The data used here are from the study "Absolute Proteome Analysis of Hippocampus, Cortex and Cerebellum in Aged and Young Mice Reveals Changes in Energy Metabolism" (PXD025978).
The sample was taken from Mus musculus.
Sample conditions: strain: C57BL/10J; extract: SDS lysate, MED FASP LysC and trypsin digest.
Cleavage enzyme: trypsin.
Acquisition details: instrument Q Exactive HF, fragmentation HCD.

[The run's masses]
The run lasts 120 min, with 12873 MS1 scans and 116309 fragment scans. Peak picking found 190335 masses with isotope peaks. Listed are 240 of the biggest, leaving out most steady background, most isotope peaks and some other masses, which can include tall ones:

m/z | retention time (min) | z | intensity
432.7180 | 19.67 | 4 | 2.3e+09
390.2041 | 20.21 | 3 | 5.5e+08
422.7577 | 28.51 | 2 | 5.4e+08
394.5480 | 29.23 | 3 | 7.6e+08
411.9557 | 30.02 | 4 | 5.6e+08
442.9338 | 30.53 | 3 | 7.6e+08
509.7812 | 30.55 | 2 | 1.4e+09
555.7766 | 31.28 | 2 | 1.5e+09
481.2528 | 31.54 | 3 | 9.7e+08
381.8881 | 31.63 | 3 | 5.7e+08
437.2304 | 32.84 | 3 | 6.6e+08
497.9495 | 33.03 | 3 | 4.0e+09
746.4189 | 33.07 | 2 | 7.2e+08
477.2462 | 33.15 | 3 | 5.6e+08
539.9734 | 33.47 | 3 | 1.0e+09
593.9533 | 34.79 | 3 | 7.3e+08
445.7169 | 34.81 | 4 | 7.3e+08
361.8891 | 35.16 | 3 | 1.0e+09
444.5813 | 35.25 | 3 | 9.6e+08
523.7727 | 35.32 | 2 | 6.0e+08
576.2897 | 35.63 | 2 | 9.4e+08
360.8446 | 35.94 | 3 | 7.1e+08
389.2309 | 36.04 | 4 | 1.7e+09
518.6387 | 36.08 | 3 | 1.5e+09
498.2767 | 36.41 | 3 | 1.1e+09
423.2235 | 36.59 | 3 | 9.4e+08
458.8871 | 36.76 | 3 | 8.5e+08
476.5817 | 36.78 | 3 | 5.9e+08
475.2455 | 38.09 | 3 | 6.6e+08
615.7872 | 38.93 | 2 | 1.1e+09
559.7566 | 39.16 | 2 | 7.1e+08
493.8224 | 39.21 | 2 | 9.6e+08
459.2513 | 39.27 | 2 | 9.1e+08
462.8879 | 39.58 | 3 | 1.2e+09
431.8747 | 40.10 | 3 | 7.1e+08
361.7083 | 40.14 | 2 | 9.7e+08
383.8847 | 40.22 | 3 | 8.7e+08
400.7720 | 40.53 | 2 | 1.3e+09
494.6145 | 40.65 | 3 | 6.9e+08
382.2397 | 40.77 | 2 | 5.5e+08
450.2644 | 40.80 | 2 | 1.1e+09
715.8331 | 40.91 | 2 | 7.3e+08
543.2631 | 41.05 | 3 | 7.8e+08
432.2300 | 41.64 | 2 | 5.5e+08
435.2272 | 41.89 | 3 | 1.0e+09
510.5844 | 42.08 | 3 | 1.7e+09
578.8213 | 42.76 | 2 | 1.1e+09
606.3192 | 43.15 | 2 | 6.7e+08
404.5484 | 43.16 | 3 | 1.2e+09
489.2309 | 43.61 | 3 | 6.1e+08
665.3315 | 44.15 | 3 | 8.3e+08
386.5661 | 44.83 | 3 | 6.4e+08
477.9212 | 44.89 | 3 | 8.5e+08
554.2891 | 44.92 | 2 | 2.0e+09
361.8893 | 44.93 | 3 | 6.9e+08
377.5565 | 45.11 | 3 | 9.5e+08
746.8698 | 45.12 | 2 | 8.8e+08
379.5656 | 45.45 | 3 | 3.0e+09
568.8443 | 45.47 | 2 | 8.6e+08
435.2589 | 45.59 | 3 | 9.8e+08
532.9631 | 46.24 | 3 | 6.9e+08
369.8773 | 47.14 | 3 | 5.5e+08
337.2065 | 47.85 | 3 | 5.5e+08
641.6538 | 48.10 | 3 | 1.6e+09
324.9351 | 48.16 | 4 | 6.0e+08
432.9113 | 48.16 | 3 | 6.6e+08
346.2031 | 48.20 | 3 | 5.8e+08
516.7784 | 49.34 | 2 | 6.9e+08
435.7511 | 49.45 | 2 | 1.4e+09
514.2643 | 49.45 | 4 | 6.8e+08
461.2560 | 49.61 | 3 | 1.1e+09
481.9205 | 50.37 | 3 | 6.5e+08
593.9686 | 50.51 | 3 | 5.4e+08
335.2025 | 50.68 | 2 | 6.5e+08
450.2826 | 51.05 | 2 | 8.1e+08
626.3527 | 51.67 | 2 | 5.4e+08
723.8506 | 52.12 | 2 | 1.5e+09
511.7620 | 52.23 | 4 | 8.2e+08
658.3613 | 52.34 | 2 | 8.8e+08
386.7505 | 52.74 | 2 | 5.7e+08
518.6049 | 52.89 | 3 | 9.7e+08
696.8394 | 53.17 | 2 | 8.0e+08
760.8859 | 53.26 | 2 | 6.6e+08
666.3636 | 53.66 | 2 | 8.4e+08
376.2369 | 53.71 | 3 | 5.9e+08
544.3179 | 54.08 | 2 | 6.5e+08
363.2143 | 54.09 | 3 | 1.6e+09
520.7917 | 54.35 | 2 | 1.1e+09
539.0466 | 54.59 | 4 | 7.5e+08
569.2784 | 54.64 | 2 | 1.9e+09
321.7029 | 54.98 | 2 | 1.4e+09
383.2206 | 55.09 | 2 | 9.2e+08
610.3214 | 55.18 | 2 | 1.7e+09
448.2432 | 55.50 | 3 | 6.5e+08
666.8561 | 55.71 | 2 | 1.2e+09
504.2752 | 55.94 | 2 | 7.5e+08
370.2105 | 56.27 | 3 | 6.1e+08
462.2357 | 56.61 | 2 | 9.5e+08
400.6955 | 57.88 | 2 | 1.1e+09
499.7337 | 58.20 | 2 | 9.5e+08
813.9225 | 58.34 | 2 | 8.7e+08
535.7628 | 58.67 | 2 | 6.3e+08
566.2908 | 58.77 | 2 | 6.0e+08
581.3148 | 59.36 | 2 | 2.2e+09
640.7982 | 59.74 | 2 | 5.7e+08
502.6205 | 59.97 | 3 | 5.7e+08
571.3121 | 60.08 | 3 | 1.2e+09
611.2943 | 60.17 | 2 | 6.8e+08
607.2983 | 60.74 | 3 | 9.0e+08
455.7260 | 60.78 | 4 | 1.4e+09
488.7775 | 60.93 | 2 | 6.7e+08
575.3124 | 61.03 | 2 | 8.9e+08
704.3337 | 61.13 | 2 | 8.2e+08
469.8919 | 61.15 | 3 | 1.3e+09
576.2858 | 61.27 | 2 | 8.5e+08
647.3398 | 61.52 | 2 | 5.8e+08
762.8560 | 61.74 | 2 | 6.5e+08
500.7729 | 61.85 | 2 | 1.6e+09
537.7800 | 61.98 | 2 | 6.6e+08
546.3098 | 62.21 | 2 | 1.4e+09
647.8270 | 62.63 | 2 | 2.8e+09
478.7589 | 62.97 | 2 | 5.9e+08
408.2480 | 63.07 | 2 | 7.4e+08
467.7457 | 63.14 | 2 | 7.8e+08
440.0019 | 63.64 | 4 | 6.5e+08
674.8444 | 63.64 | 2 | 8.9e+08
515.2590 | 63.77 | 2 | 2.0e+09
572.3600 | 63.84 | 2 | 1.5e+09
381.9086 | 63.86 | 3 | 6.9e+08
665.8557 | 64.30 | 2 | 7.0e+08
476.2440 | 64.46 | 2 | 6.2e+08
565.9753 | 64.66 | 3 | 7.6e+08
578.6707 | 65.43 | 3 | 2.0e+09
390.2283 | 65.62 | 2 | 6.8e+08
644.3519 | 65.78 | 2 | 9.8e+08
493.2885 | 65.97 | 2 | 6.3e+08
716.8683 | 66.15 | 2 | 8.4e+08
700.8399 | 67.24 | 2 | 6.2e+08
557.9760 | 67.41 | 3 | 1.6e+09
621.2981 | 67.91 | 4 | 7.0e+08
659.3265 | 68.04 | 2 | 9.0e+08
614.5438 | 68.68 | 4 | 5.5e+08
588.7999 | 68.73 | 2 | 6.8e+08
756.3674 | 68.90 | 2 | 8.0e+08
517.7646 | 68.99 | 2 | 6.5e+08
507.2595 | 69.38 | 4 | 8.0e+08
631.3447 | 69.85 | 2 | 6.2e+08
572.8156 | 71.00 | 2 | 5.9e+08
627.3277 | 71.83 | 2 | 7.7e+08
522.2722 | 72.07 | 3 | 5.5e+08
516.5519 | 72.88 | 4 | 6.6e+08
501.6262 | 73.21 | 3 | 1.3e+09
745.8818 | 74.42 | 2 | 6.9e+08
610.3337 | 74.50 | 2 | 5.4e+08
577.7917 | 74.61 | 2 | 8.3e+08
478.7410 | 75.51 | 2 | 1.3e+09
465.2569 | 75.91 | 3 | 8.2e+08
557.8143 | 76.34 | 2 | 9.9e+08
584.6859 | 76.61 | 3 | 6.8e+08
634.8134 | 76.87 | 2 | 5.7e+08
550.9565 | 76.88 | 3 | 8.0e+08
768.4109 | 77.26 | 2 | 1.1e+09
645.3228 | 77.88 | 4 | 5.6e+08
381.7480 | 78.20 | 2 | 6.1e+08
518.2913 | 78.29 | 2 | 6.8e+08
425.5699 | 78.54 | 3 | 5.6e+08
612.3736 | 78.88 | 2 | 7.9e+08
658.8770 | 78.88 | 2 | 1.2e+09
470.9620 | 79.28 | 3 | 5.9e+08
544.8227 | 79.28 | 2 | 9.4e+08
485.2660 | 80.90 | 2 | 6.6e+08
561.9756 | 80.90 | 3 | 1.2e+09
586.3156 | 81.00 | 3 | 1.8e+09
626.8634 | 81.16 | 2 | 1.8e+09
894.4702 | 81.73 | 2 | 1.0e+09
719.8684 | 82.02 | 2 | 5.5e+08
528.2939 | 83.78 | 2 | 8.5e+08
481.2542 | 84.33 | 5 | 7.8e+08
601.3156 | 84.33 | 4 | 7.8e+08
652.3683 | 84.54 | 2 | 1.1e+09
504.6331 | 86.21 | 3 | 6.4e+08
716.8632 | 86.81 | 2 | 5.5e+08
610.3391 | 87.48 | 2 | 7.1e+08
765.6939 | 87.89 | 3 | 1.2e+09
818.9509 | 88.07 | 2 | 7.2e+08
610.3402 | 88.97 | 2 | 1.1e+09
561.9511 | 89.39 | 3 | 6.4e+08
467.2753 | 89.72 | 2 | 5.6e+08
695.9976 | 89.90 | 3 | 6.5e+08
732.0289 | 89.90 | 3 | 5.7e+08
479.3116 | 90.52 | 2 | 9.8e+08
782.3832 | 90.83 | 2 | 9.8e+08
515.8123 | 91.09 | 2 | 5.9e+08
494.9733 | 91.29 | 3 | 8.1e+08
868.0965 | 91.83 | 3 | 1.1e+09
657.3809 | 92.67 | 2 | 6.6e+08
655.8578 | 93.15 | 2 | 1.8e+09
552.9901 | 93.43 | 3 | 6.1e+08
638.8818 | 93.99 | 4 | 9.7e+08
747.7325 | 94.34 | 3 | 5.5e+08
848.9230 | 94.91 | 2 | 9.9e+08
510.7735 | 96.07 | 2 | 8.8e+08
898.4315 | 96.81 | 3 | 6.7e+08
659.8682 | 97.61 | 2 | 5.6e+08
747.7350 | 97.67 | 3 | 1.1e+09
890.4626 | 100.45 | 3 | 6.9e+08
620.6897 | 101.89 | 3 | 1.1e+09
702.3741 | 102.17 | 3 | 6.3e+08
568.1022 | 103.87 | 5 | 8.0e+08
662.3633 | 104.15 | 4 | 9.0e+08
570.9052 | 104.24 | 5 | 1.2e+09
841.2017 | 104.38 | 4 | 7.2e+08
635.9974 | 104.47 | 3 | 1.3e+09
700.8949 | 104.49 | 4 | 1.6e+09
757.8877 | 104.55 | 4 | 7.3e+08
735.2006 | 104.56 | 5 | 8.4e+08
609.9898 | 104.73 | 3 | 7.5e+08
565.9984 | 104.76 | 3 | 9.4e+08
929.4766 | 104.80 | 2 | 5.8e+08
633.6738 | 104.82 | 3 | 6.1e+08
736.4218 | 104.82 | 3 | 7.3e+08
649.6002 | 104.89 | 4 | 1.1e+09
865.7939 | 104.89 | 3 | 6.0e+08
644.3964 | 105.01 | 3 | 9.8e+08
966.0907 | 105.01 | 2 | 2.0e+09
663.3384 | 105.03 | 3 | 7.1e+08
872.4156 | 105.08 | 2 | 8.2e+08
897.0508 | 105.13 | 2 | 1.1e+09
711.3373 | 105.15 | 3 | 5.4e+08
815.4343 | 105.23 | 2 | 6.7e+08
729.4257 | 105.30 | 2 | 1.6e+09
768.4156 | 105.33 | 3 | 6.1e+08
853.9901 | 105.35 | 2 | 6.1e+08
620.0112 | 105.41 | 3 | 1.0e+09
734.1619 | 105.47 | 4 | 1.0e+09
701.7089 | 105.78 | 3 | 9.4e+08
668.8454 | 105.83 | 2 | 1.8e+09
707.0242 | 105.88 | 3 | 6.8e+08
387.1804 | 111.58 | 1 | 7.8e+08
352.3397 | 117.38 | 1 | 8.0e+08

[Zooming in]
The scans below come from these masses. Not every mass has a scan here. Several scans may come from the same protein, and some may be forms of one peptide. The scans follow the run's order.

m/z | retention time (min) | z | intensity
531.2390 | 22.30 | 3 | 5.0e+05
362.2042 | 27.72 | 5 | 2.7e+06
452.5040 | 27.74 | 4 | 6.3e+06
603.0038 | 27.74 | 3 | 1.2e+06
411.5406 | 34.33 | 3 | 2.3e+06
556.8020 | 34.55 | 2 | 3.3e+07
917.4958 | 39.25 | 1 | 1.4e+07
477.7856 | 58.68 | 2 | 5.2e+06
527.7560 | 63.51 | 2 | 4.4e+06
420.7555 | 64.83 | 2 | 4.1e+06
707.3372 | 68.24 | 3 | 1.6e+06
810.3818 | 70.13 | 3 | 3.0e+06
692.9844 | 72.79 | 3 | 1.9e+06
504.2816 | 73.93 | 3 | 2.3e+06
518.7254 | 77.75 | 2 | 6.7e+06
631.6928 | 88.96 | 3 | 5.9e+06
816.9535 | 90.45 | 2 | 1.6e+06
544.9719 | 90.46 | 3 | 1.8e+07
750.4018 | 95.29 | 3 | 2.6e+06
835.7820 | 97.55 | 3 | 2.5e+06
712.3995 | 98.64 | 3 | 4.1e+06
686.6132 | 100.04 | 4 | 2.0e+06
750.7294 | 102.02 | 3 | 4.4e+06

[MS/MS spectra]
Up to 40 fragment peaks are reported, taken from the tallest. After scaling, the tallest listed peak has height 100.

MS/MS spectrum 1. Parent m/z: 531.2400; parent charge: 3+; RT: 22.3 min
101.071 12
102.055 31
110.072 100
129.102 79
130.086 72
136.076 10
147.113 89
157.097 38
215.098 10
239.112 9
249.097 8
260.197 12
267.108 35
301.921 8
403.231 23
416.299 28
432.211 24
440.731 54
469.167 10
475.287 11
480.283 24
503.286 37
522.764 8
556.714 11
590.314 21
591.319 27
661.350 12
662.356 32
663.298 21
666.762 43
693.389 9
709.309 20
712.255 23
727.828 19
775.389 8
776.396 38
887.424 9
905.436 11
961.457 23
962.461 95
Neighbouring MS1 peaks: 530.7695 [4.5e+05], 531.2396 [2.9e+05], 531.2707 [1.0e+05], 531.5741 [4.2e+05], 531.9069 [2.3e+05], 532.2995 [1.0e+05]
Possible sequences:
* HESDQDERDYGLK - 0.99
From: Transient receptor potential cation channel subfamily M member 3 (Trpm3, J9SQF3)
Peak identities:
101.071 12 Q immonium
102.055 31 E immonium
110.072 100 H immonium
129.102 79 y1-H2O
130.086 72 y1-NH3
136.076 10 Y immonium
147.113 89 y1
157.097 38 ?
215.098 10 ?
239.112 9 a2
249.097 8 b2-H2O
260.197 12 y2
267.108 35 b2
301.921 8 ?
403.231 23 ?
416.299 28 ?
432.211 24 y7-NH3^2
440.731 54 y7^2
469.167 10 b4
475.287 11 ?
480.283 24 y4
503.286 37 ?
522.764 8 ?
556.714 11 b9^2
590.314 21 ?
591.319 27 ?
661.350 12 ?
662.356 32 ?
663.298 21 y11^2
666.762 43 b11^2
693.389 9 ?
709.309 20 ?
712.255 23 b6
727.828 19 y12^2
775.389 8 ?
776.396 38 ?
887.424 9 ?
905.436 11 ?
961.457 23 ?
962.461 95 ?
Another precursor seems to contribute: VGENADSQIK (2+), giving b2 157.097, y4 475.287, y5 590.314, y6 661.350, y9 961.457

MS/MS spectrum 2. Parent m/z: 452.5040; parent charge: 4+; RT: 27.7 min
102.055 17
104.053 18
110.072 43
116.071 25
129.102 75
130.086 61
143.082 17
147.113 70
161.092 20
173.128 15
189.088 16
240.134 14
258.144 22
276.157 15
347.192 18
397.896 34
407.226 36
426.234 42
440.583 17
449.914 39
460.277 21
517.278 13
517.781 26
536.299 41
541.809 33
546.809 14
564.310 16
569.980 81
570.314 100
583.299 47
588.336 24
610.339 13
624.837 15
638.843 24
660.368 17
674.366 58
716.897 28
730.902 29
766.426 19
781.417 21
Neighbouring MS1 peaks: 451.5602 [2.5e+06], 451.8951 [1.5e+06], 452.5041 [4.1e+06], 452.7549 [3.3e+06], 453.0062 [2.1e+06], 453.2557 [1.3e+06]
Possible sequences:
* VTGVNRRELGHGALAEK - 0.99
From: Polyribonucleotide nucleotidyltransferase 1, mitochondrial (Pnpt1, Q8K1R3)
Peak identities:
102.055 17 E immonium
104.053 18 ?
110.072 43 H immonium
116.071 25 ?
129.102 75 y1-H2O
130.086 61 y1-NH3
143.082 17 ?
147.113 70 y1
161.092 20 ?
173.128 15 a2
189.088 16 ?
240.134 14 b3-H2O
258.144 22 b3
276.157 15 y2
347.192 18 y3
397.896 34 ?
407.226 36 b11^3
426.234 42 b12^3
440.583 17 ?
449.914 39 b13^3
460.277 21 y4
517.278 13 ?
517.781 26 ?
536.299 41 y15^3
541.809 33 b10^2
546.809 14 ?
564.310 16 ?
569.980 81 y16^3
570.314 100 y16^3+i
583.299 47 ?
588.336 24 y6
610.339 13 b11^2
624.837 15 ?
638.843 24 b12^2
660.368 17 y12-NH3^2
674.366 58 b13^2
716.897 28 y13-H2O^2
730.902 29 b14^2
766.426 19 b15^2
781.417 21 ?

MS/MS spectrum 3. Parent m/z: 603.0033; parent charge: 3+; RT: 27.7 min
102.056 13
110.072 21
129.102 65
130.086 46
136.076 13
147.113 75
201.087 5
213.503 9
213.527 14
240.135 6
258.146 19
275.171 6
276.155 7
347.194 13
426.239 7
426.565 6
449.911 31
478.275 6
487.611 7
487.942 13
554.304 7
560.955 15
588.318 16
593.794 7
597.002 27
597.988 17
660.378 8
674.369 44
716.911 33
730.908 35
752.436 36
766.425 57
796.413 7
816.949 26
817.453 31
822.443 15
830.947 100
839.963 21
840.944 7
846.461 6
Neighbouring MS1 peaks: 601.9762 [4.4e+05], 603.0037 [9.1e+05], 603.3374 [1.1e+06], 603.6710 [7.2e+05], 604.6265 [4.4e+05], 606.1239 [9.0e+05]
The same neutral mass as scan 2, in a different charge state and at about the same time. Recurring here: scan 2's b3, b13^2, b14^2, b15^2, y1, y2 and y3.
Possible sequences:
* VTGVNRRELGHGALAEK - 0.90
From: Polyribonucleotide nucleotidyltransferase 1, mitochondrial (Pnpt1, Q8K1R3)
Peak identities:
102.056 13 E immonium
110.072 21 H immonium
129.102 65 y1-H2O
130.086 46 y1-NH3
136.076 13 ?
147.113 75 y1
201.087 5 internal-AE
213.503 9 ?
213.527 14 ?
240.135 6 b3-H2O
258.146 19 b3
275.171 6 ?
276.155 7 y2
347.194 13 y3
426.239 7 ?
426.565 6 ?
449.911 31 ?
478.275 6 ?
487.611 7 ?
487.942 13 ?
554.304 7 ?
560.955 15 ?
588.318 16 ?
593.794 7 ?
597.002 27 prec-H2O^3
597.988 17 ?
660.378 8 ?
674.369 44 b13^2
716.911 33 ?
730.908 35 b14^2
752.436 36 ?
766.425 57 b15^2
796.413 7 ?
816.949 26 ?
817.453 31 ?
822.443 15 b16-NH3^2
830.947 100 b16^2
839.963 21 ?
840.944 7 ?
846.461 6 ?

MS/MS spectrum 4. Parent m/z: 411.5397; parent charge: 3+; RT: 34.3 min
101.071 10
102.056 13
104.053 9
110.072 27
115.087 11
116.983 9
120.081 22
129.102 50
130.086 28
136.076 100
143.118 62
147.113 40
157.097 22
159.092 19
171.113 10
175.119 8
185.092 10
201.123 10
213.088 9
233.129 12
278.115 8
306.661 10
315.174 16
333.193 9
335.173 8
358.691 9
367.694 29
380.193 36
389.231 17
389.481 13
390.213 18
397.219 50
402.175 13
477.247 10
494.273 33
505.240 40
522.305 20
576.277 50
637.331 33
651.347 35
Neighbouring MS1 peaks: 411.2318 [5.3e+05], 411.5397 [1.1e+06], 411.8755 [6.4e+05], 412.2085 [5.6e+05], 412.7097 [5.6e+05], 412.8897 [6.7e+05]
Possible sequences:
* KPGNPYAN(deam)GWK - 0.99
From: RNA binding protein fox-1 homolog 3 (Rbfox3, Q8BIF2)
Peak identities:
101.071 10 ?
102.056 13 ?
104.053 9 ?
110.072 27 ?
115.087 11 ?
116.983 9 ?
120.081 22 ?
129.102 50 y1-H2O
130.086 28 y1-NH3
136.076 100 Y immonium
143.118 62 ?
147.113 40 y1
157.097 22 ?
159.092 19 W immonium
171.113 10 ?
175.119 8 ?
185.092 10 ?
201.123 10 ?
213.088 9 ?
233.129 12 ?
278.115 8 ?
306.661 10 ?
315.174 16 ?
333.193 9 y2
335.173 8 ?
358.691 9 ?
367.694 29 ?
380.193 36 b4-NH3
389.231 17 ?
389.481 13 ?
390.213 18 y3
397.219 50 b4
402.175 13 ?
477.247 10 b5-NH3
494.273 33 b5
505.240 40 y4
522.305 20 ?
576.277 50 y5
637.331 33 ?
651.347 35 ?

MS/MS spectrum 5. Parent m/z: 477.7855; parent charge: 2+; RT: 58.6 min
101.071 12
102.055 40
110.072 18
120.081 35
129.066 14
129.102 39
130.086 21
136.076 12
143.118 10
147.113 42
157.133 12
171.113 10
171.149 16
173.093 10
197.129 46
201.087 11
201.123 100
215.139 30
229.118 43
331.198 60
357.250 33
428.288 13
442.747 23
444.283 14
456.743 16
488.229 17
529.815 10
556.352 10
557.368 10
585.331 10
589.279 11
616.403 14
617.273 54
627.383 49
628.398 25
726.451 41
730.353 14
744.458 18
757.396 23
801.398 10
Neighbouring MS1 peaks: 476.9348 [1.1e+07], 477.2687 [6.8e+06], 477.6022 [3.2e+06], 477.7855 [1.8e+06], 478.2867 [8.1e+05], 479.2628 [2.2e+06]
Possible sequences:
* DLVAQAPLK - 0.90
Peak identities:
101.071 12 Q immonium
102.055 40 ?
110.072 18 ?
120.081 35 ?
129.066 14 ?
129.102 39 y1-H2O
130.086 21 y1-NH3
136.076 12 ?
143.118 10 ?
147.113 42 y1
157.133 12 ?
171.113 10 ?
171.149 16 ?
173.093 10 ?
197.129 46 ?
201.087 11 ?
201.123 100 a2
215.139 30 ?
229.118 43 b2
331.198 60 ?
357.250 33 y3
428.288 13 y4
442.747 23 ?
444.283 14 ?
456.743 16 ?
488.229 17 ?
529.815 10 ?
556.352 10 ?
557.368 10 ?
585.331 10 ?
589.279 11 ?
616.403 14 ?
617.273 54 ?
627.383 49 y6
628.398 25 ?
726.451 41 y7
730.353 14 ?
744.458 18 ?
757.396 23 ?
801.398 10 ?

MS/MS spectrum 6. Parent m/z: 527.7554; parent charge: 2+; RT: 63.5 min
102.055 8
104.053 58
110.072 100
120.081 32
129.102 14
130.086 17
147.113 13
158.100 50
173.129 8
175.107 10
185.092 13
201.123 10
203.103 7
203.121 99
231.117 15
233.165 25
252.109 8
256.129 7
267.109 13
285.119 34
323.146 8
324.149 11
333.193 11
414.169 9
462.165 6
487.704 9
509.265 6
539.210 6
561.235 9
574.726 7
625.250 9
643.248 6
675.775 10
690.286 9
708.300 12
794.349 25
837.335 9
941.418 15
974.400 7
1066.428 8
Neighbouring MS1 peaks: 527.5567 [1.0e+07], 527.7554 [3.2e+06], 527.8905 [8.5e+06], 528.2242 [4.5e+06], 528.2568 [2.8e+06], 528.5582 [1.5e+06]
Possible sequences:
* IFCSEAAWK - 0.99
From: Very long-chain specific acyl-CoA dehydrogenase, mitochondrial (Acadvl, P50544)
Peak identities:
102.055 8 E immonium
104.053 58 ?
110.072 100 ?
120.081 32 F immonium
129.102 14 y1-H2O
130.086 17 y1-NH3
147.113 13 y1
158.100 50 ?
173.129 8 ?
175.107 10 ?
185.092 13 ?
201.123 10 ?
203.103 7 ?
203.121 99 ?
231.117 15 ?
233.165 25 a2
252.109 8 ?
256.129 7 ?
267.109 13 ?
285.119 34 ?
323.146 8 ?
324.149 11 ?
333.193 11 y2
414.169 9 ?
462.165 6 ?
487.704 9 ?
509.265 6 ?
539.210 6 ?
561.235 9 ?
574.726 7 ?
625.250 9 ?
643.248 6 ?
675.775 10 ?
690.286 9 ?
708.300 12 ?
794.349 25 y7
837.335 9 ?
941.418 15 y8
974.400 7 ?
1066.428 8 ?

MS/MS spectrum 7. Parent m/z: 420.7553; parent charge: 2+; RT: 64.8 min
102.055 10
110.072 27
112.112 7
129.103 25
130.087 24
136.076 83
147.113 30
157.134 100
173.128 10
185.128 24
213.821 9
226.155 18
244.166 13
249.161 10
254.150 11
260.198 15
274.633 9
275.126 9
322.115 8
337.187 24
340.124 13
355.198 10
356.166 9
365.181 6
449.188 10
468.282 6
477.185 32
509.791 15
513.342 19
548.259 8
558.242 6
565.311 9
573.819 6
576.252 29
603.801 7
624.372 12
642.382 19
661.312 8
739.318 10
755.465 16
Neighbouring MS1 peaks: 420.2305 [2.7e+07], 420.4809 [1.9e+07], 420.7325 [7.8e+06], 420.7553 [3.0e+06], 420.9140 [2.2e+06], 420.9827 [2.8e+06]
Possible sequences:
* ALCPVIPK - 0.90
From: Polyribonucleotide nucleotidyltransferase 1, mitochondrial (Pnpt1, Q8K1R3)
Peak identities:
102.055 10 ?
110.072 27 ?
112.112 7 ?
129.103 25 y1-H2O
130.087 24 y1-NH3
136.076 83 ?
147.113 30 y1
157.134 100 a2
173.128 10 ?
185.128 24 b2
213.821 9 ?
226.155 18 y2-H2O
244.166 13 y2
249.161 10 ?
254.150 11 ?
260.198 15 ?
274.633 9 ?
275.126 9 ?
322.115 8 ?
337.187 24 ?
340.124 13 ?
355.198 10 ?
356.166 9 ?
365.181 6 ?
449.188 10 ?
468.282 6 ?
477.185 32 ?
509.791 15 ?
513.342 19 ?
548.259 8 ?
558.242 6 ?
565.311 9 ?
573.819 6 ?
576.252 29 ?
603.801 7 ?
624.372 12 ?
642.382 19 ?
661.312 8 ?
739.318 10 ?
755.465 16 ?

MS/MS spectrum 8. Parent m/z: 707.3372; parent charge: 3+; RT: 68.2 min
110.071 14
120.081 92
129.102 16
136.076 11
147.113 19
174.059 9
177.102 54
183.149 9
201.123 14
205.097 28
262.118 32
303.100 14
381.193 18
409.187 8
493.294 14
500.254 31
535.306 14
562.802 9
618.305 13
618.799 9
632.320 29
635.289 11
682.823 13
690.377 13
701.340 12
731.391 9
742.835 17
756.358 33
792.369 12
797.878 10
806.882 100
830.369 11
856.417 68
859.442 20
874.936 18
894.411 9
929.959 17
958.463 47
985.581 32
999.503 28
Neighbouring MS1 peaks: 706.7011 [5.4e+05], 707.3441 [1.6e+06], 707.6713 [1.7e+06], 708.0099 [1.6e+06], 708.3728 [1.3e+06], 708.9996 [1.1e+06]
Possible sequences:
* GFGFVTFETSSDADRAREK - 0.90
From: RNA binding protein fox-1 homolog 3 (Rbfox3, Q8BIF2)
Peak identities:
110.071 14 ?
120.081 92 F immonium
129.102 16 y1-H2O
136.076 11 ?
147.113 19 y1
174.059 9 ?
177.102 54 a2
183.149 9 ?
201.123 14 internal-VT
205.097 28 b2
262.118 32 b3
303.100 14 ?
381.193 18 a4
409.187 8 b4
493.294 14 ?
500.254 31 ?
535.306 14 ?
562.802 9 ?
618.305 13 y11^2
618.799 9 ?
632.320 29 ?
635.289 11 ?
682.823 13 y12^2
690.377 13 ?
701.340 12 prec-H2O^3
731.391 9 ?
742.835 17 ?
756.358 33 ?
792.369 12 ?
797.878 10 y14-H2O^2
806.882 100 y14^2
830.369 11 ?
856.417 68 y15^2
859.442 20 ?
874.936 18 ?
894.411 9 ?
929.959 17 y16^2
958.463 47 y17^2
985.581 32 ?
999.503 28 ?

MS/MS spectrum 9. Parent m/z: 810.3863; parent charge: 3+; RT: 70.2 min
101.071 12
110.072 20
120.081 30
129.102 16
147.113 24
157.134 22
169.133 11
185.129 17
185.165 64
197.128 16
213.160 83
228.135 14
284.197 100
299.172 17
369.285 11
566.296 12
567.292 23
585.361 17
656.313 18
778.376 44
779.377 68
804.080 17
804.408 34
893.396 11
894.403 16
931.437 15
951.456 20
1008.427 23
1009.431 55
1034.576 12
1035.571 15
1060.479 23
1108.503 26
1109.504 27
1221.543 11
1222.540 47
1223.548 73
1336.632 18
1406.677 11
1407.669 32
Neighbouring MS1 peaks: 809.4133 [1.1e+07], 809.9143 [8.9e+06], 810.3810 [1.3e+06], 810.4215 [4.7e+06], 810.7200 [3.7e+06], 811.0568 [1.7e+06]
Possible sequences:
* HTQLSPTDAFGTIEFQGGGHSNK - 0.90
From: Transient receptor potential cation channel subfamily M member 3 (Trpm3, J9SQF3)
Peak identities:
101.071 12 Q immonium
110.072 20 H immonium
120.081 30 F immonium
129.102 16 y1-H2O
147.113 24 y1
157.134 22 ?
169.133 11 ?
185.129 17 ?
185.165 64 ?
197.128 16 ?
213.160 83 ?
228.135 14 ?
284.197 100 ?
299.172 17 ?
369.285 11 ?
566.296 12 ?
567.292 23 b5
585.361 17 ?
656.313 18 y7
778.376 44 ?
779.377 68 ?
804.080 17 ?
804.408 34 ?
893.396 11 ?
894.403 16 ?
931.437 15 y9
951.456 20 b9
1008.427 23 ?
1009.431 55 ?
1034.576 12 ?
1035.571 15 ?
1060.479 23 y10
1108.503 26 ?
1109.504 27 ?
1221.543 11 ?
1222.540 47 ?
1223.548 73 ?
1336.632 18 ?
1406.677 11 ?
1407.669 32 ?
Another precursor seems to contribute: VIAINVDDPDAANYK (2+), giving b2 213.160, b3 284.197, y5 566.296, y7 778.376, y8 893.396, y9 1008.427, y11 1221.543

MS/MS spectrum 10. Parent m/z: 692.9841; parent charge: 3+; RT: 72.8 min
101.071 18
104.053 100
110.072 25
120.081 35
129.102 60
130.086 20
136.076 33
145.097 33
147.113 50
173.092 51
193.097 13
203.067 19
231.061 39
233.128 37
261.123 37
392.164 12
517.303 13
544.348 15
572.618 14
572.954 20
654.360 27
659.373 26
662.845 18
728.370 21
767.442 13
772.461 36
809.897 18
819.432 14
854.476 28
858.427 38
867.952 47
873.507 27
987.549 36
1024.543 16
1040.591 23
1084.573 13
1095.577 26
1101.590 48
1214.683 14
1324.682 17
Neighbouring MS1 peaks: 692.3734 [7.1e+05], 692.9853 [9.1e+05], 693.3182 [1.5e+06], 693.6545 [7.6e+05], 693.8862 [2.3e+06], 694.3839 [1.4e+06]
Possible sequences:
* DDMPYMTQAQEIHLQEK - 0.99
From: Transient receptor potential cation channel subfamily M member 3 (Trpm3, J9SQF3)
Peak identities:
101.071 18 Q immonium
104.053 100 M immonium
110.072 25 H immonium
120.081 35 ?
129.102 60 y1-H2O
130.086 20 y1-NH3
136.076 33 Y immonium
145.097 33 ?
147.113 50 y1
173.092 51 ?
193.097 13 ?
203.067 19 a2
231.061 39 b2
233.128 37 internal-PY-CO
261.123 37 internal-PY
392.164 12 internal-MPY
517.303 13 y4
544.348 15 ?
572.618 14 y14^3
572.954 20 y14^3+i
654.360 27 y5
659.373 26 ?
662.845 18 y11^2
728.370 21 y12^2
767.442 13 y6
772.461 36 ?
809.897 18 y13^2
819.432 14 ?
854.476 28 ?
858.427 38 y14^2
867.952 47 ?
873.507 27 ?
987.549 36 ?
1024.543 16 y8
1040.591 23 ?
1084.573 13 ?
1095.577 26 y9
1101.590 48 ?
1214.683 14 ?
1324.682 17 y11
Another precursor seems to contribute: TALNNTLDLANVK (2+), giving b2 173.092, y5 544.348, y6 659.373, y7 772.461, y8 873.507, y9 987.549, y10 1101.590, y11 1214.683

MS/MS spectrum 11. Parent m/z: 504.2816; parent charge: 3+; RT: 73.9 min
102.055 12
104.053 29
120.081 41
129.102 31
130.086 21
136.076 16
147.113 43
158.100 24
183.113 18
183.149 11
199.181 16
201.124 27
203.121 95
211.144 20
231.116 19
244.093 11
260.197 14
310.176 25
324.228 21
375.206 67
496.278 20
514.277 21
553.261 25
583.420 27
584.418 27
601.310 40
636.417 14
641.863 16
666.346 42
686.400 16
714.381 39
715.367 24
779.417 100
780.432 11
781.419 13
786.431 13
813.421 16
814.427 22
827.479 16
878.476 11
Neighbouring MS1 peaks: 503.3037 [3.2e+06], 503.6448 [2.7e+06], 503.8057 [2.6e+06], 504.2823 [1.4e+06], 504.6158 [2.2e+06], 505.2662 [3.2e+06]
Possible sequences:
* EVFRSIILNEYK - 0.99
From: Polyribonucleotide nucleotidyltransferase 1, mitochondrial (Pnpt1, Q8K1R3)
Peak identities:
102.055 12 a1
104.053 29 ?
120.081 41 F immonium
129.102 31 y1-H2O
130.086 21 y1-NH3
136.076 16 Y immonium
147.113 43 y1
158.100 24 ?
183.113 18 ?
183.149 11 ?
199.181 16 ?
201.124 27 a2
203.121 95 ?
211.144 20 ?
231.116 19 ?
244.093 11 internal-NE
260.197 14 ?
310.176 25 y2
324.228 21 ?
375.206 67 ?
496.278 20 ?
514.277 21 b4-H2O
553.261 25 y4
583.420 27 ?
584.418 27 ?
601.310 40 b5-H2O
636.417 14 ?
641.863 16 y10^2
666.346 42 y5
686.400 16 ?
714.381 39 ?
715.367 24 ?
779.417 100 ?
780.432 11 ?
781.419 13 ?
786.431 13 ?
813.421 16 ?
814.427 22 ?
827.479 16 b7-H2O
878.476 11 ?

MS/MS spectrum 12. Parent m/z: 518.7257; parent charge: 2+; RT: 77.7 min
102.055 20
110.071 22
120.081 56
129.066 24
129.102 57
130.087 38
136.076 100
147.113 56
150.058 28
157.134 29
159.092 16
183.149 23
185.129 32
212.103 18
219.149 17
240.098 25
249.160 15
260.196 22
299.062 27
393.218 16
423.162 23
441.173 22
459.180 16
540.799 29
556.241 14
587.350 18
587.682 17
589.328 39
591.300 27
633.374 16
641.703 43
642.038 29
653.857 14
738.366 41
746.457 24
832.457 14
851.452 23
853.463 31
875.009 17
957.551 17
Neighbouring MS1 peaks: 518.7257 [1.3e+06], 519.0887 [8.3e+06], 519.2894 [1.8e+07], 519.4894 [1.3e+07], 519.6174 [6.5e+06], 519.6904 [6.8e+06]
Possible sequences: unassigned

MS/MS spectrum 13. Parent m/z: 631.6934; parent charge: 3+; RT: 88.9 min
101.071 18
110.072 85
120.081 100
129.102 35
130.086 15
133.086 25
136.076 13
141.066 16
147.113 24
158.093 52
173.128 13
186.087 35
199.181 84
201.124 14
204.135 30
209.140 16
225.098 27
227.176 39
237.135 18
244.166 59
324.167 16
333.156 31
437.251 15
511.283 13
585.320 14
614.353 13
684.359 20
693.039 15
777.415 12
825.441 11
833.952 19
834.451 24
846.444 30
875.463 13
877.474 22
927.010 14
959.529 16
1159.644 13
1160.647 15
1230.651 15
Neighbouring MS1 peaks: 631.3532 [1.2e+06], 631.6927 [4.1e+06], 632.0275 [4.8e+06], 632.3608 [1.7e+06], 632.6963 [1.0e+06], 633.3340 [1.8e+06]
Possible sequences:
* LLISVHGGLQNFELQPK - 0.99
From: Transient receptor potential cation channel subfamily M member 3 (Trpm3, J9SQF3)
Peak identities:
101.071 18 Q immonium
110.072 85 H immonium
120.081 100 F immonium
129.102 35 y1-H2O
130.086 15 y1-NH3
133.086 25 ?
136.076 13 ?
141.066 16 ?
147.113 24 y1
158.093 52 ?
173.128 13 internal-IS-CO
186.087 35 ?
199.181 84 a2
201.124 14 internal-IS
204.135 30 ?
209.140 16 internal-VH-CO
225.098 27 ?
227.176 39 b2
237.135 18 internal-VH
244.166 59 y2
324.167 16 internal-SVH
333.156 31 ?
437.251 15 internal-ISVH
511.283 13 ?
585.320 14 ?
614.353 13 y5
684.359 20 y12^2
693.039 15 ?
777.415 12 y14^2
825.441 11 ?
833.952 19 y15^2
834.451 24 y15^2+i
846.444 30 ?
875.463 13 y7
877.474 22 ?
927.010 14 ?
959.529 16 ?
1159.644 13 ?
1160.647 15 ?
1230.651 15 y11

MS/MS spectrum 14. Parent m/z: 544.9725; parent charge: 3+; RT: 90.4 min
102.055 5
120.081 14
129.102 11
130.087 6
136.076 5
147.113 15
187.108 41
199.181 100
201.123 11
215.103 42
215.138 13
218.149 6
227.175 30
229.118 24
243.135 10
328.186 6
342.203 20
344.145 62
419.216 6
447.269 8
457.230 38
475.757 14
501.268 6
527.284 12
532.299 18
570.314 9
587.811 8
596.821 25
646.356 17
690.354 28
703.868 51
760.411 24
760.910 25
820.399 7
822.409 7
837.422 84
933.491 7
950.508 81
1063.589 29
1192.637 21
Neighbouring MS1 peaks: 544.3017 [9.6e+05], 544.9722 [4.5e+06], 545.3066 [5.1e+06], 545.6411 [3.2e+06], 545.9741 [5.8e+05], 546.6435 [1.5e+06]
Possible sequences:
* ILDVEIIFNERGSK - 0.99
From: RNA binding protein fox-1 homolog 3 (Rbfox3, Q8BIF2) (or a close relative)
Peak identities:
102.055 5 E immonium
120.081 14 F immonium
129.102 11 y1-H2O
130.087 6 y1-NH3
136.076 5 ?
147.113 15 y1
187.108 41 internal-DV-CO
199.181 100 a2
201.123 11 internal-LD-CO
215.103 42 internal-DV
215.138 13 internal-EI-CO
218.149 6 ?
227.175 30 b2
229.118 24 internal-LD
243.135 10 internal-EI
328.186 6 internal-LDV
342.203 20 b3
344.145 62 internal-DVE
419.216 6 y7^2
447.269 8 y4
457.230 38 internal-LDVE
475.757 14 y8^2
501.268 6 ?
527.284 12 ?
532.299 18 y9^2
570.314 9 b5
587.811 8 y10-H2O^2
596.821 25 y10^2
646.356 17 y11^2
690.354 28 y6
703.868 51 y12^2
760.411 24 y13^2
760.910 25 y13^2+i
820.399 7 y7-NH3
822.409 7 ?
837.422 84 y7
933.491 7 ?
950.508 81 y8
1063.589 29 y9
1192.637 21 y10

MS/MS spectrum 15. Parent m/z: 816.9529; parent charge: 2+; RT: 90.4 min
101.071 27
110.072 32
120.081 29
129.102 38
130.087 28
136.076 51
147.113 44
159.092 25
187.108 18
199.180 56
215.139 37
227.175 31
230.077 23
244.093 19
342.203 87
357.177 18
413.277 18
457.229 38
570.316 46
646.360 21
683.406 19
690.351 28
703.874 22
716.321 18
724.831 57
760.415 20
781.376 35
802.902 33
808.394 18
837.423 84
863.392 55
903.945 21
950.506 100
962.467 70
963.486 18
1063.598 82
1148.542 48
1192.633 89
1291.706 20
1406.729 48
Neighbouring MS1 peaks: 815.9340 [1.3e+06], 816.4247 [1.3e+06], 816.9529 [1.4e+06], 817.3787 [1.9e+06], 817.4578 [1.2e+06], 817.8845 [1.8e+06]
The same neutral mass as scan 14, at another charge and at about the same time. Recurring here: that scan's y6, y7, y8, y9, y10, y11^2, y12^2 and y13^2.
Possible sequences:
* ILDVEIIFNERGSK - 0.99
From: RNA binding protein fox-1 homolog 3 (Rbfox3, Q8BIF2) (or a close relative)
Peak identities:
101.071 27 ?
110.072 32 ?
120.081 29 F immonium
129.102 38 y1-H2O
130.087 28 y1-NH3
136.076 51 ?
147.113 44 y1
159.092 25 ?
187.108 18 ?
199.180 56 a2
215.139 37 ?
227.175 31 b2
230.077 23 ?
244.093 19 internal-NE
342.203 87 b3
357.177 18 ?
413.277 18 ?
457.229 38 internal-LDVE
570.316 46 b5
646.360 21 y11^2
683.406 19 b6
690.351 28 y6
703.874 22 y12^2
716.321 18 ?
724.831 57 ?
760.415 20 y13^2
781.376 35 ?
802.902 33 ?
808.394 18 ?
837.423 84 y7
863.392 55 ?
903.945 21 ?
950.506 100 y8
962.467 70 ?
963.486 18 ?
1063.598 82 y9
1148.542 48 ?
1192.633 89 y10
1291.706 20 y11
1406.729 48 y12

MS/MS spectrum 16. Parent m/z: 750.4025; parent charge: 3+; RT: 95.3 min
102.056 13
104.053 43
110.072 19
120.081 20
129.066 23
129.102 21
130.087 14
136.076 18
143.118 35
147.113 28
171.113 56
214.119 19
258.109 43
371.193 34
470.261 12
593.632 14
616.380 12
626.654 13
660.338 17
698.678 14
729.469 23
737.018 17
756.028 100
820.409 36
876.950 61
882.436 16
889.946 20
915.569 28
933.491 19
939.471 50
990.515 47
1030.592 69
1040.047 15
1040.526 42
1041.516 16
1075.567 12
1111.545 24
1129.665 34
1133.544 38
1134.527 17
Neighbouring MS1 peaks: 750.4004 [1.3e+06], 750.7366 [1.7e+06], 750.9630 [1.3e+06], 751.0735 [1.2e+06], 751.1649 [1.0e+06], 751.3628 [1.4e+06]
Possible sequences:
* VAVNILNNGRFGMAATLAGTMK - 0.90
From: Very long-chain specific acyl-CoA dehydrogenase, mitochondrial (Acadvl, P50544)
Peak identities:
102.056 13 ?
104.053 43 M immonium
110.072 19 ?
120.081 20 F immonium
129.066 23 ?
129.102 21 y1-H2O
130.087 14 y1-NH3
136.076 18 ?
143.118 35 a2
147.113 28 y1
171.113 56 b2
214.119 19 ?
258.109 43 ?
371.193 34 ?
470.261 12 ?
593.632 14 ?
616.380 12 ?
626.654 13 ?
660.338 17 ?
698.678 14 ?
729.469 23 ?
737.018 17 ?
756.028 100 ?
820.409 36 y16^2
876.950 61 y17^2
882.436 16 ?
889.946 20 ?
915.569 28 ?
933.491 19 y18^2
939.471 50 ?
990.515 47 y19^2
1030.592 69 ?
1040.047 15 y20^2
1040.526 42 ?
1041.516 16 ?
1075.567 12 y21^2
1111.545 24 ?
1129.665 34 ?
1133.544 38 ?
1134.527 17 ?

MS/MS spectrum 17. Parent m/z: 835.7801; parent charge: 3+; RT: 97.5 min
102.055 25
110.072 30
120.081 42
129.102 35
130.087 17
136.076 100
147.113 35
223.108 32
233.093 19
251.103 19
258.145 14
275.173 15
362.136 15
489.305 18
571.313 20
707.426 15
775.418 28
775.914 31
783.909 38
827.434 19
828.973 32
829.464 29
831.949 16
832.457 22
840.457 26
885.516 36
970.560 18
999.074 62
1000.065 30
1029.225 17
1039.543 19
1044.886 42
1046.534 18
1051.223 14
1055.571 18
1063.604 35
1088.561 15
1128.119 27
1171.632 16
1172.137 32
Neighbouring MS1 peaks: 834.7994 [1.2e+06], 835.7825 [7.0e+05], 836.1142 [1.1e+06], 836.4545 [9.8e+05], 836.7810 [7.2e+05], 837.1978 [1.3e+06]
Possible sequences:
* YSEEGGLINESLRDQLLVTIQK - 0.99
From: Transient receptor potential cation channel subfamily M member 3 (Trpm3, J9SQF3)
Peak identities:
102.055 25 E immonium
110.072 30 ?
120.081 42 ?
129.102 35 y1-H2O
130.087 17 y1-NH3
136.076 100 Y immonium
147.113 35 y1
223.108 32 a2
233.093 19 b2-H2O
251.103 19 b2
258.145 14 y2-NH3
275.173 15 y2
362.136 15 b3-H2O
489.305 18 y4
571.313 20 ?
707.426 15 y12^2
775.418 28 ?
775.914 31 ?
783.909 38 ?
827.434 19 ?
828.973 32 y14^2
829.464 29 ?
831.949 16 ?
832.457 22 ?
840.457 26 ?
885.516 36 y15^2
970.560 18 y17^2
999.074 62 y18^2
1000.065 30 ?
1029.225 17 ?
1039.543 19 ?
1044.886 42 ?
1046.534 18 ?
1051.223 14 ?
1055.571 18 ?
1063.604 35 y19^2
1088.561 15 ?
1128.119 27 y20^2
1171.632 16 y21^2
1172.137 32 y21^2+i

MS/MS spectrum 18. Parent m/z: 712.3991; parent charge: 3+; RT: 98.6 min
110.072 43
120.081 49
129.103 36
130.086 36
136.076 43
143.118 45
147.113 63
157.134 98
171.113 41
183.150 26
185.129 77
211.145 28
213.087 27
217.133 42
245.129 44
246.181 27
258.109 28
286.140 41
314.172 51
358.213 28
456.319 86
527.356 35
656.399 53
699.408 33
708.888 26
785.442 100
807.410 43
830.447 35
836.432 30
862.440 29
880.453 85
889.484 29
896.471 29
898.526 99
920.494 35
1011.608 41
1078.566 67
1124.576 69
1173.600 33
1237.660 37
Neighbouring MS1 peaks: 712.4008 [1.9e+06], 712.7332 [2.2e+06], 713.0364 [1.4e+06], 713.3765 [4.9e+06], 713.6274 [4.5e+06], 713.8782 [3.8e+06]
Possible sequences:
* SSRYLATTPFLLEEAPIVK - 0.99
From: Transient receptor potential cation channel subfamily M member 3 (Trpm3, J9SQF3)
Peak identities:
110.072 43 ?
120.081 49 F immonium
129.103 36 y1-H2O
130.086 36 y1-NH3
136.076 43 Y immonium
143.118 45 ?
147.113 63 y1
157.134 98 internal-LA-CO
171.113 41 ?
183.150 26 internal-PI-CO
185.129 77 internal-LA
211.145 28 internal-PI
213.087 27 ?
217.133 42 internal-PF-CO
245.129 44 internal-PF
246.181 27 y2
258.109 28 ?
286.140 41 ?
314.172 51 ?
358.213 28 internal-PFL
456.319 86 y4
527.356 35 y5
656.399 53 y6
699.408 33 ?
708.888 26 ?
785.442 100 y7
807.410 43 ?
830.447 35 ?
836.432 30 ?
862.440 29 b8-H2O
880.453 85 b8
889.484 29 ?
896.471 29 ?
898.526 99 y8
920.494 35 ?
1011.608 41 y9
1078.566 67 ?
1124.576 69 b10
1173.600 33 ?
1237.660 37 b11

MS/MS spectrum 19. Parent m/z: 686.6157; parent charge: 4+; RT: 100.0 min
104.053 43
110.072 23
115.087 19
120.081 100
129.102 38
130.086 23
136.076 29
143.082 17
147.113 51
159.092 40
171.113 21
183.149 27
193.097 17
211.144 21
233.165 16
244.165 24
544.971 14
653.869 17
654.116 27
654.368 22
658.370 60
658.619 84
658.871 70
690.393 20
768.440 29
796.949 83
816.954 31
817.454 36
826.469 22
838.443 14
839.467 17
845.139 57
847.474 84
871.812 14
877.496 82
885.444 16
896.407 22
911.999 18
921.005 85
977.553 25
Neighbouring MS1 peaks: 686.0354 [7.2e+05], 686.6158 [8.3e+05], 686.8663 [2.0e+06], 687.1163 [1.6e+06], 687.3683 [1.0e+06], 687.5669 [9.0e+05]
Possible sequences:
* AAMTTGAWIFTGGVNTGVIRHVGDALK - 0.90
From: Transient receptor potential cation channel subfamily M member 3 (Trpm3, J9SQF3)
Peak identities:
104.053 43 M immonium
110.072 23 H immonium
115.087 19 a2
120.081 100 F immonium
129.102 38 y1-H2O
130.086 23 y1-NH3
136.076 29 ?
143.082 17 b2
147.113 51 y1
159.092 40 W immonium
171.113 21 ?
183.149 27 ?
193.097 17 ?
211.144 21 ?
233.165 16 ?
244.165 24 ?
544.971 14 ?
653.869 17 ?
654.116 27 ?
654.368 22 ?
658.370 60 ?
658.619 84 ?
658.871 70 ?
690.393 20 y13^2
768.440 29 y15^2
796.949 83 y16^2
816.954 31 ?
817.454 36 ?
826.469 22 ?
838.443 14 ?
839.467 17 ?
845.139 57 ?
847.474 84 y17^2
871.812 14 ?
877.496 82 y8-H2O
885.444 16 ?
896.407 22 ?
911.999 18 y18-H2O^2
921.005 85 y18^2
977.553 25 y19^2

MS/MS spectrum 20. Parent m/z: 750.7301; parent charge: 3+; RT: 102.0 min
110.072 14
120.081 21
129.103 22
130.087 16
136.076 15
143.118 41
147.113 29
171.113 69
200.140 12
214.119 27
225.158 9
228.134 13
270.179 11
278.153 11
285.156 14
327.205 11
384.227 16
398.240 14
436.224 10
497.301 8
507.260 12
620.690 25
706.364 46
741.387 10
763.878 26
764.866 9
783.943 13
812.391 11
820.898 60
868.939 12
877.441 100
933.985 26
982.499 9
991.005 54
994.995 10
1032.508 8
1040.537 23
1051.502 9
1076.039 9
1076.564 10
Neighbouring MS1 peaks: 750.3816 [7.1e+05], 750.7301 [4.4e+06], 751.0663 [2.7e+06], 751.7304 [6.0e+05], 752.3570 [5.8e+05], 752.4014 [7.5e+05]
Against scan 16, the neutral mass is about 0.98 Da heavier. Shared peaks include scan 16's b2 and y1. Shifted by that mass, divided by the ion's charge: scan 16's y16^2 to 820.898, y17^2 to 877.441, y18^2 to 933.985, y19^2 to 991.005, y20^2 to 1040.537.
Possible sequences:
* VAVNILNN(deam)GRFGMAATLAGTMK - 0.98
From: Very long-chain specific acyl-CoA dehydrogenase, mitochondrial (Acadvl, P50544)
Peak identities:
110.072 14 ?
120.081 21 F immonium
129.103 22 y1-H2O
130.087 16 y1-NH3
136.076 15 ?
143.118 41 a2
147.113 29 y1
171.113 69 b2
200.140 12 internal-NI-CO
214.119 27 internal-VN
225.158 9 ?
228.134 13 internal-NI
270.179 11 b3
278.153 11 y2
285.156 14 internal-AVN
327.205 11 internal-VNI
384.227 16 b4
398.240 14 internal-AVNI
436.224 10 y4
497.301 8 ?
507.260 12 y5
620.690 25 ?
706.364 46 y14^2
741.387 10 ?
763.878 26 y15^2
764.866 9 ?
783.943 13 ?
812.391 11 y16-NH3^2
820.898 60 y16^2
868.939 12 ?
877.441 100 y17^2
933.985 26 y18^2
982.499 9 y19-NH3^2
991.005 54 y19^2
994.995 10 ?
1032.508 8 ?
1040.537 23 y20^2
1051.502 9 ?
1076.039 9 ?
1076.564 10 ?

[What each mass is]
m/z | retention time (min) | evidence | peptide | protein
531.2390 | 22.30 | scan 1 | HESDQDERDYGLK | Trpm3
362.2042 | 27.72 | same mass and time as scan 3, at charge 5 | VTGVNRRELGHGALAEK | Pnpt1
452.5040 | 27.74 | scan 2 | VTGVNRRELGHGALAEK | Pnpt1
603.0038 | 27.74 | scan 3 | VTGVNRRELGHGALAEK | Pnpt1
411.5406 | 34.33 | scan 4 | KPGNPYAN(deam)GWK | Rbfox3
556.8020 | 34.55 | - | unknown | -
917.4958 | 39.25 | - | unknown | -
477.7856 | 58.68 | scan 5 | DLVAQAPLK | -
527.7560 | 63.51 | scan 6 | IFCSEAAWK | Acadvl
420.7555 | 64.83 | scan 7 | ALCPVIPK | Pnpt1
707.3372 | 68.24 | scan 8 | GFGFVTFETSSDADRAREK | Rbfox3
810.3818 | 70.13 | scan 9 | HTQLSPTDAFGTIEFQGGGHSNK | Trpm3
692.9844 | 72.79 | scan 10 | DDMPYMTQAQEIHLQEK | Trpm3
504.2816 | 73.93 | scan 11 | EVFRSIILNEYK | Pnpt1
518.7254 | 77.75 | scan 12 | unknown | -
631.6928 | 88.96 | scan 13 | LLISVHGGLQNFELQPK | Trpm3
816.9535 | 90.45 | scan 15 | ILDVEIIFNERGSK | Rbfox3 (or a close relative)
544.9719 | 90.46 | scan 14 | ILDVEIIFNERGSK | Rbfox3 (or a close relative)
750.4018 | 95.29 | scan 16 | VAVNILNNGRFGMAATLAGTMK | Acadvl
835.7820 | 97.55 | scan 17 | YSEEGGLINESLRDQLLVTIQK | Trpm3
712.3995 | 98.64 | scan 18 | SSRYLATTPFLLEEAPIVK | Trpm3
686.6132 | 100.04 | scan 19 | AAMTTGAWIFTGGVNTGVIRHVGDALK | Trpm3
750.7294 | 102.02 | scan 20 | VAVNILNN(deam)GRFGMAATLAGTMK | Acadvl

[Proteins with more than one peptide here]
- Scans 1, 9, 10, 13, 17, 18 and 19: 7 peptides of Transient receptor potential cation channel subfamily M member 3 (Trpm3, J9SQF3). These scans cover residues 130-152, 182-198, 210-236, 403-424, 819-835, 1193-1205 and 1526-1544 of its 1732 residues.
- Scans 2, 3, 7 and 11: 3 peptides of Polyribonucleotide nucleotidyltransferase 1, mitochondrial (Pnpt1, Q8K1R3). These scans cover residues 346-357 and 440-464 of its 783 residues.
- Scans 4, 8, 14 and 15: 3 peptides of RNA binding protein fox-1 homolog 3 (Rbfox3, Q8BIF2). These scans cover residues 125-157 and 182-192 of its 374 residues. 1 of the peptides could also come from a close relative.
- Scans 6, 16 and 20: 2 peptides of Very long-chain specific acyl-CoA dehydrogenase, mitochondrial (Acadvl, P50544). These scans cover residues 333-354 and 421-429 of its 656 residues.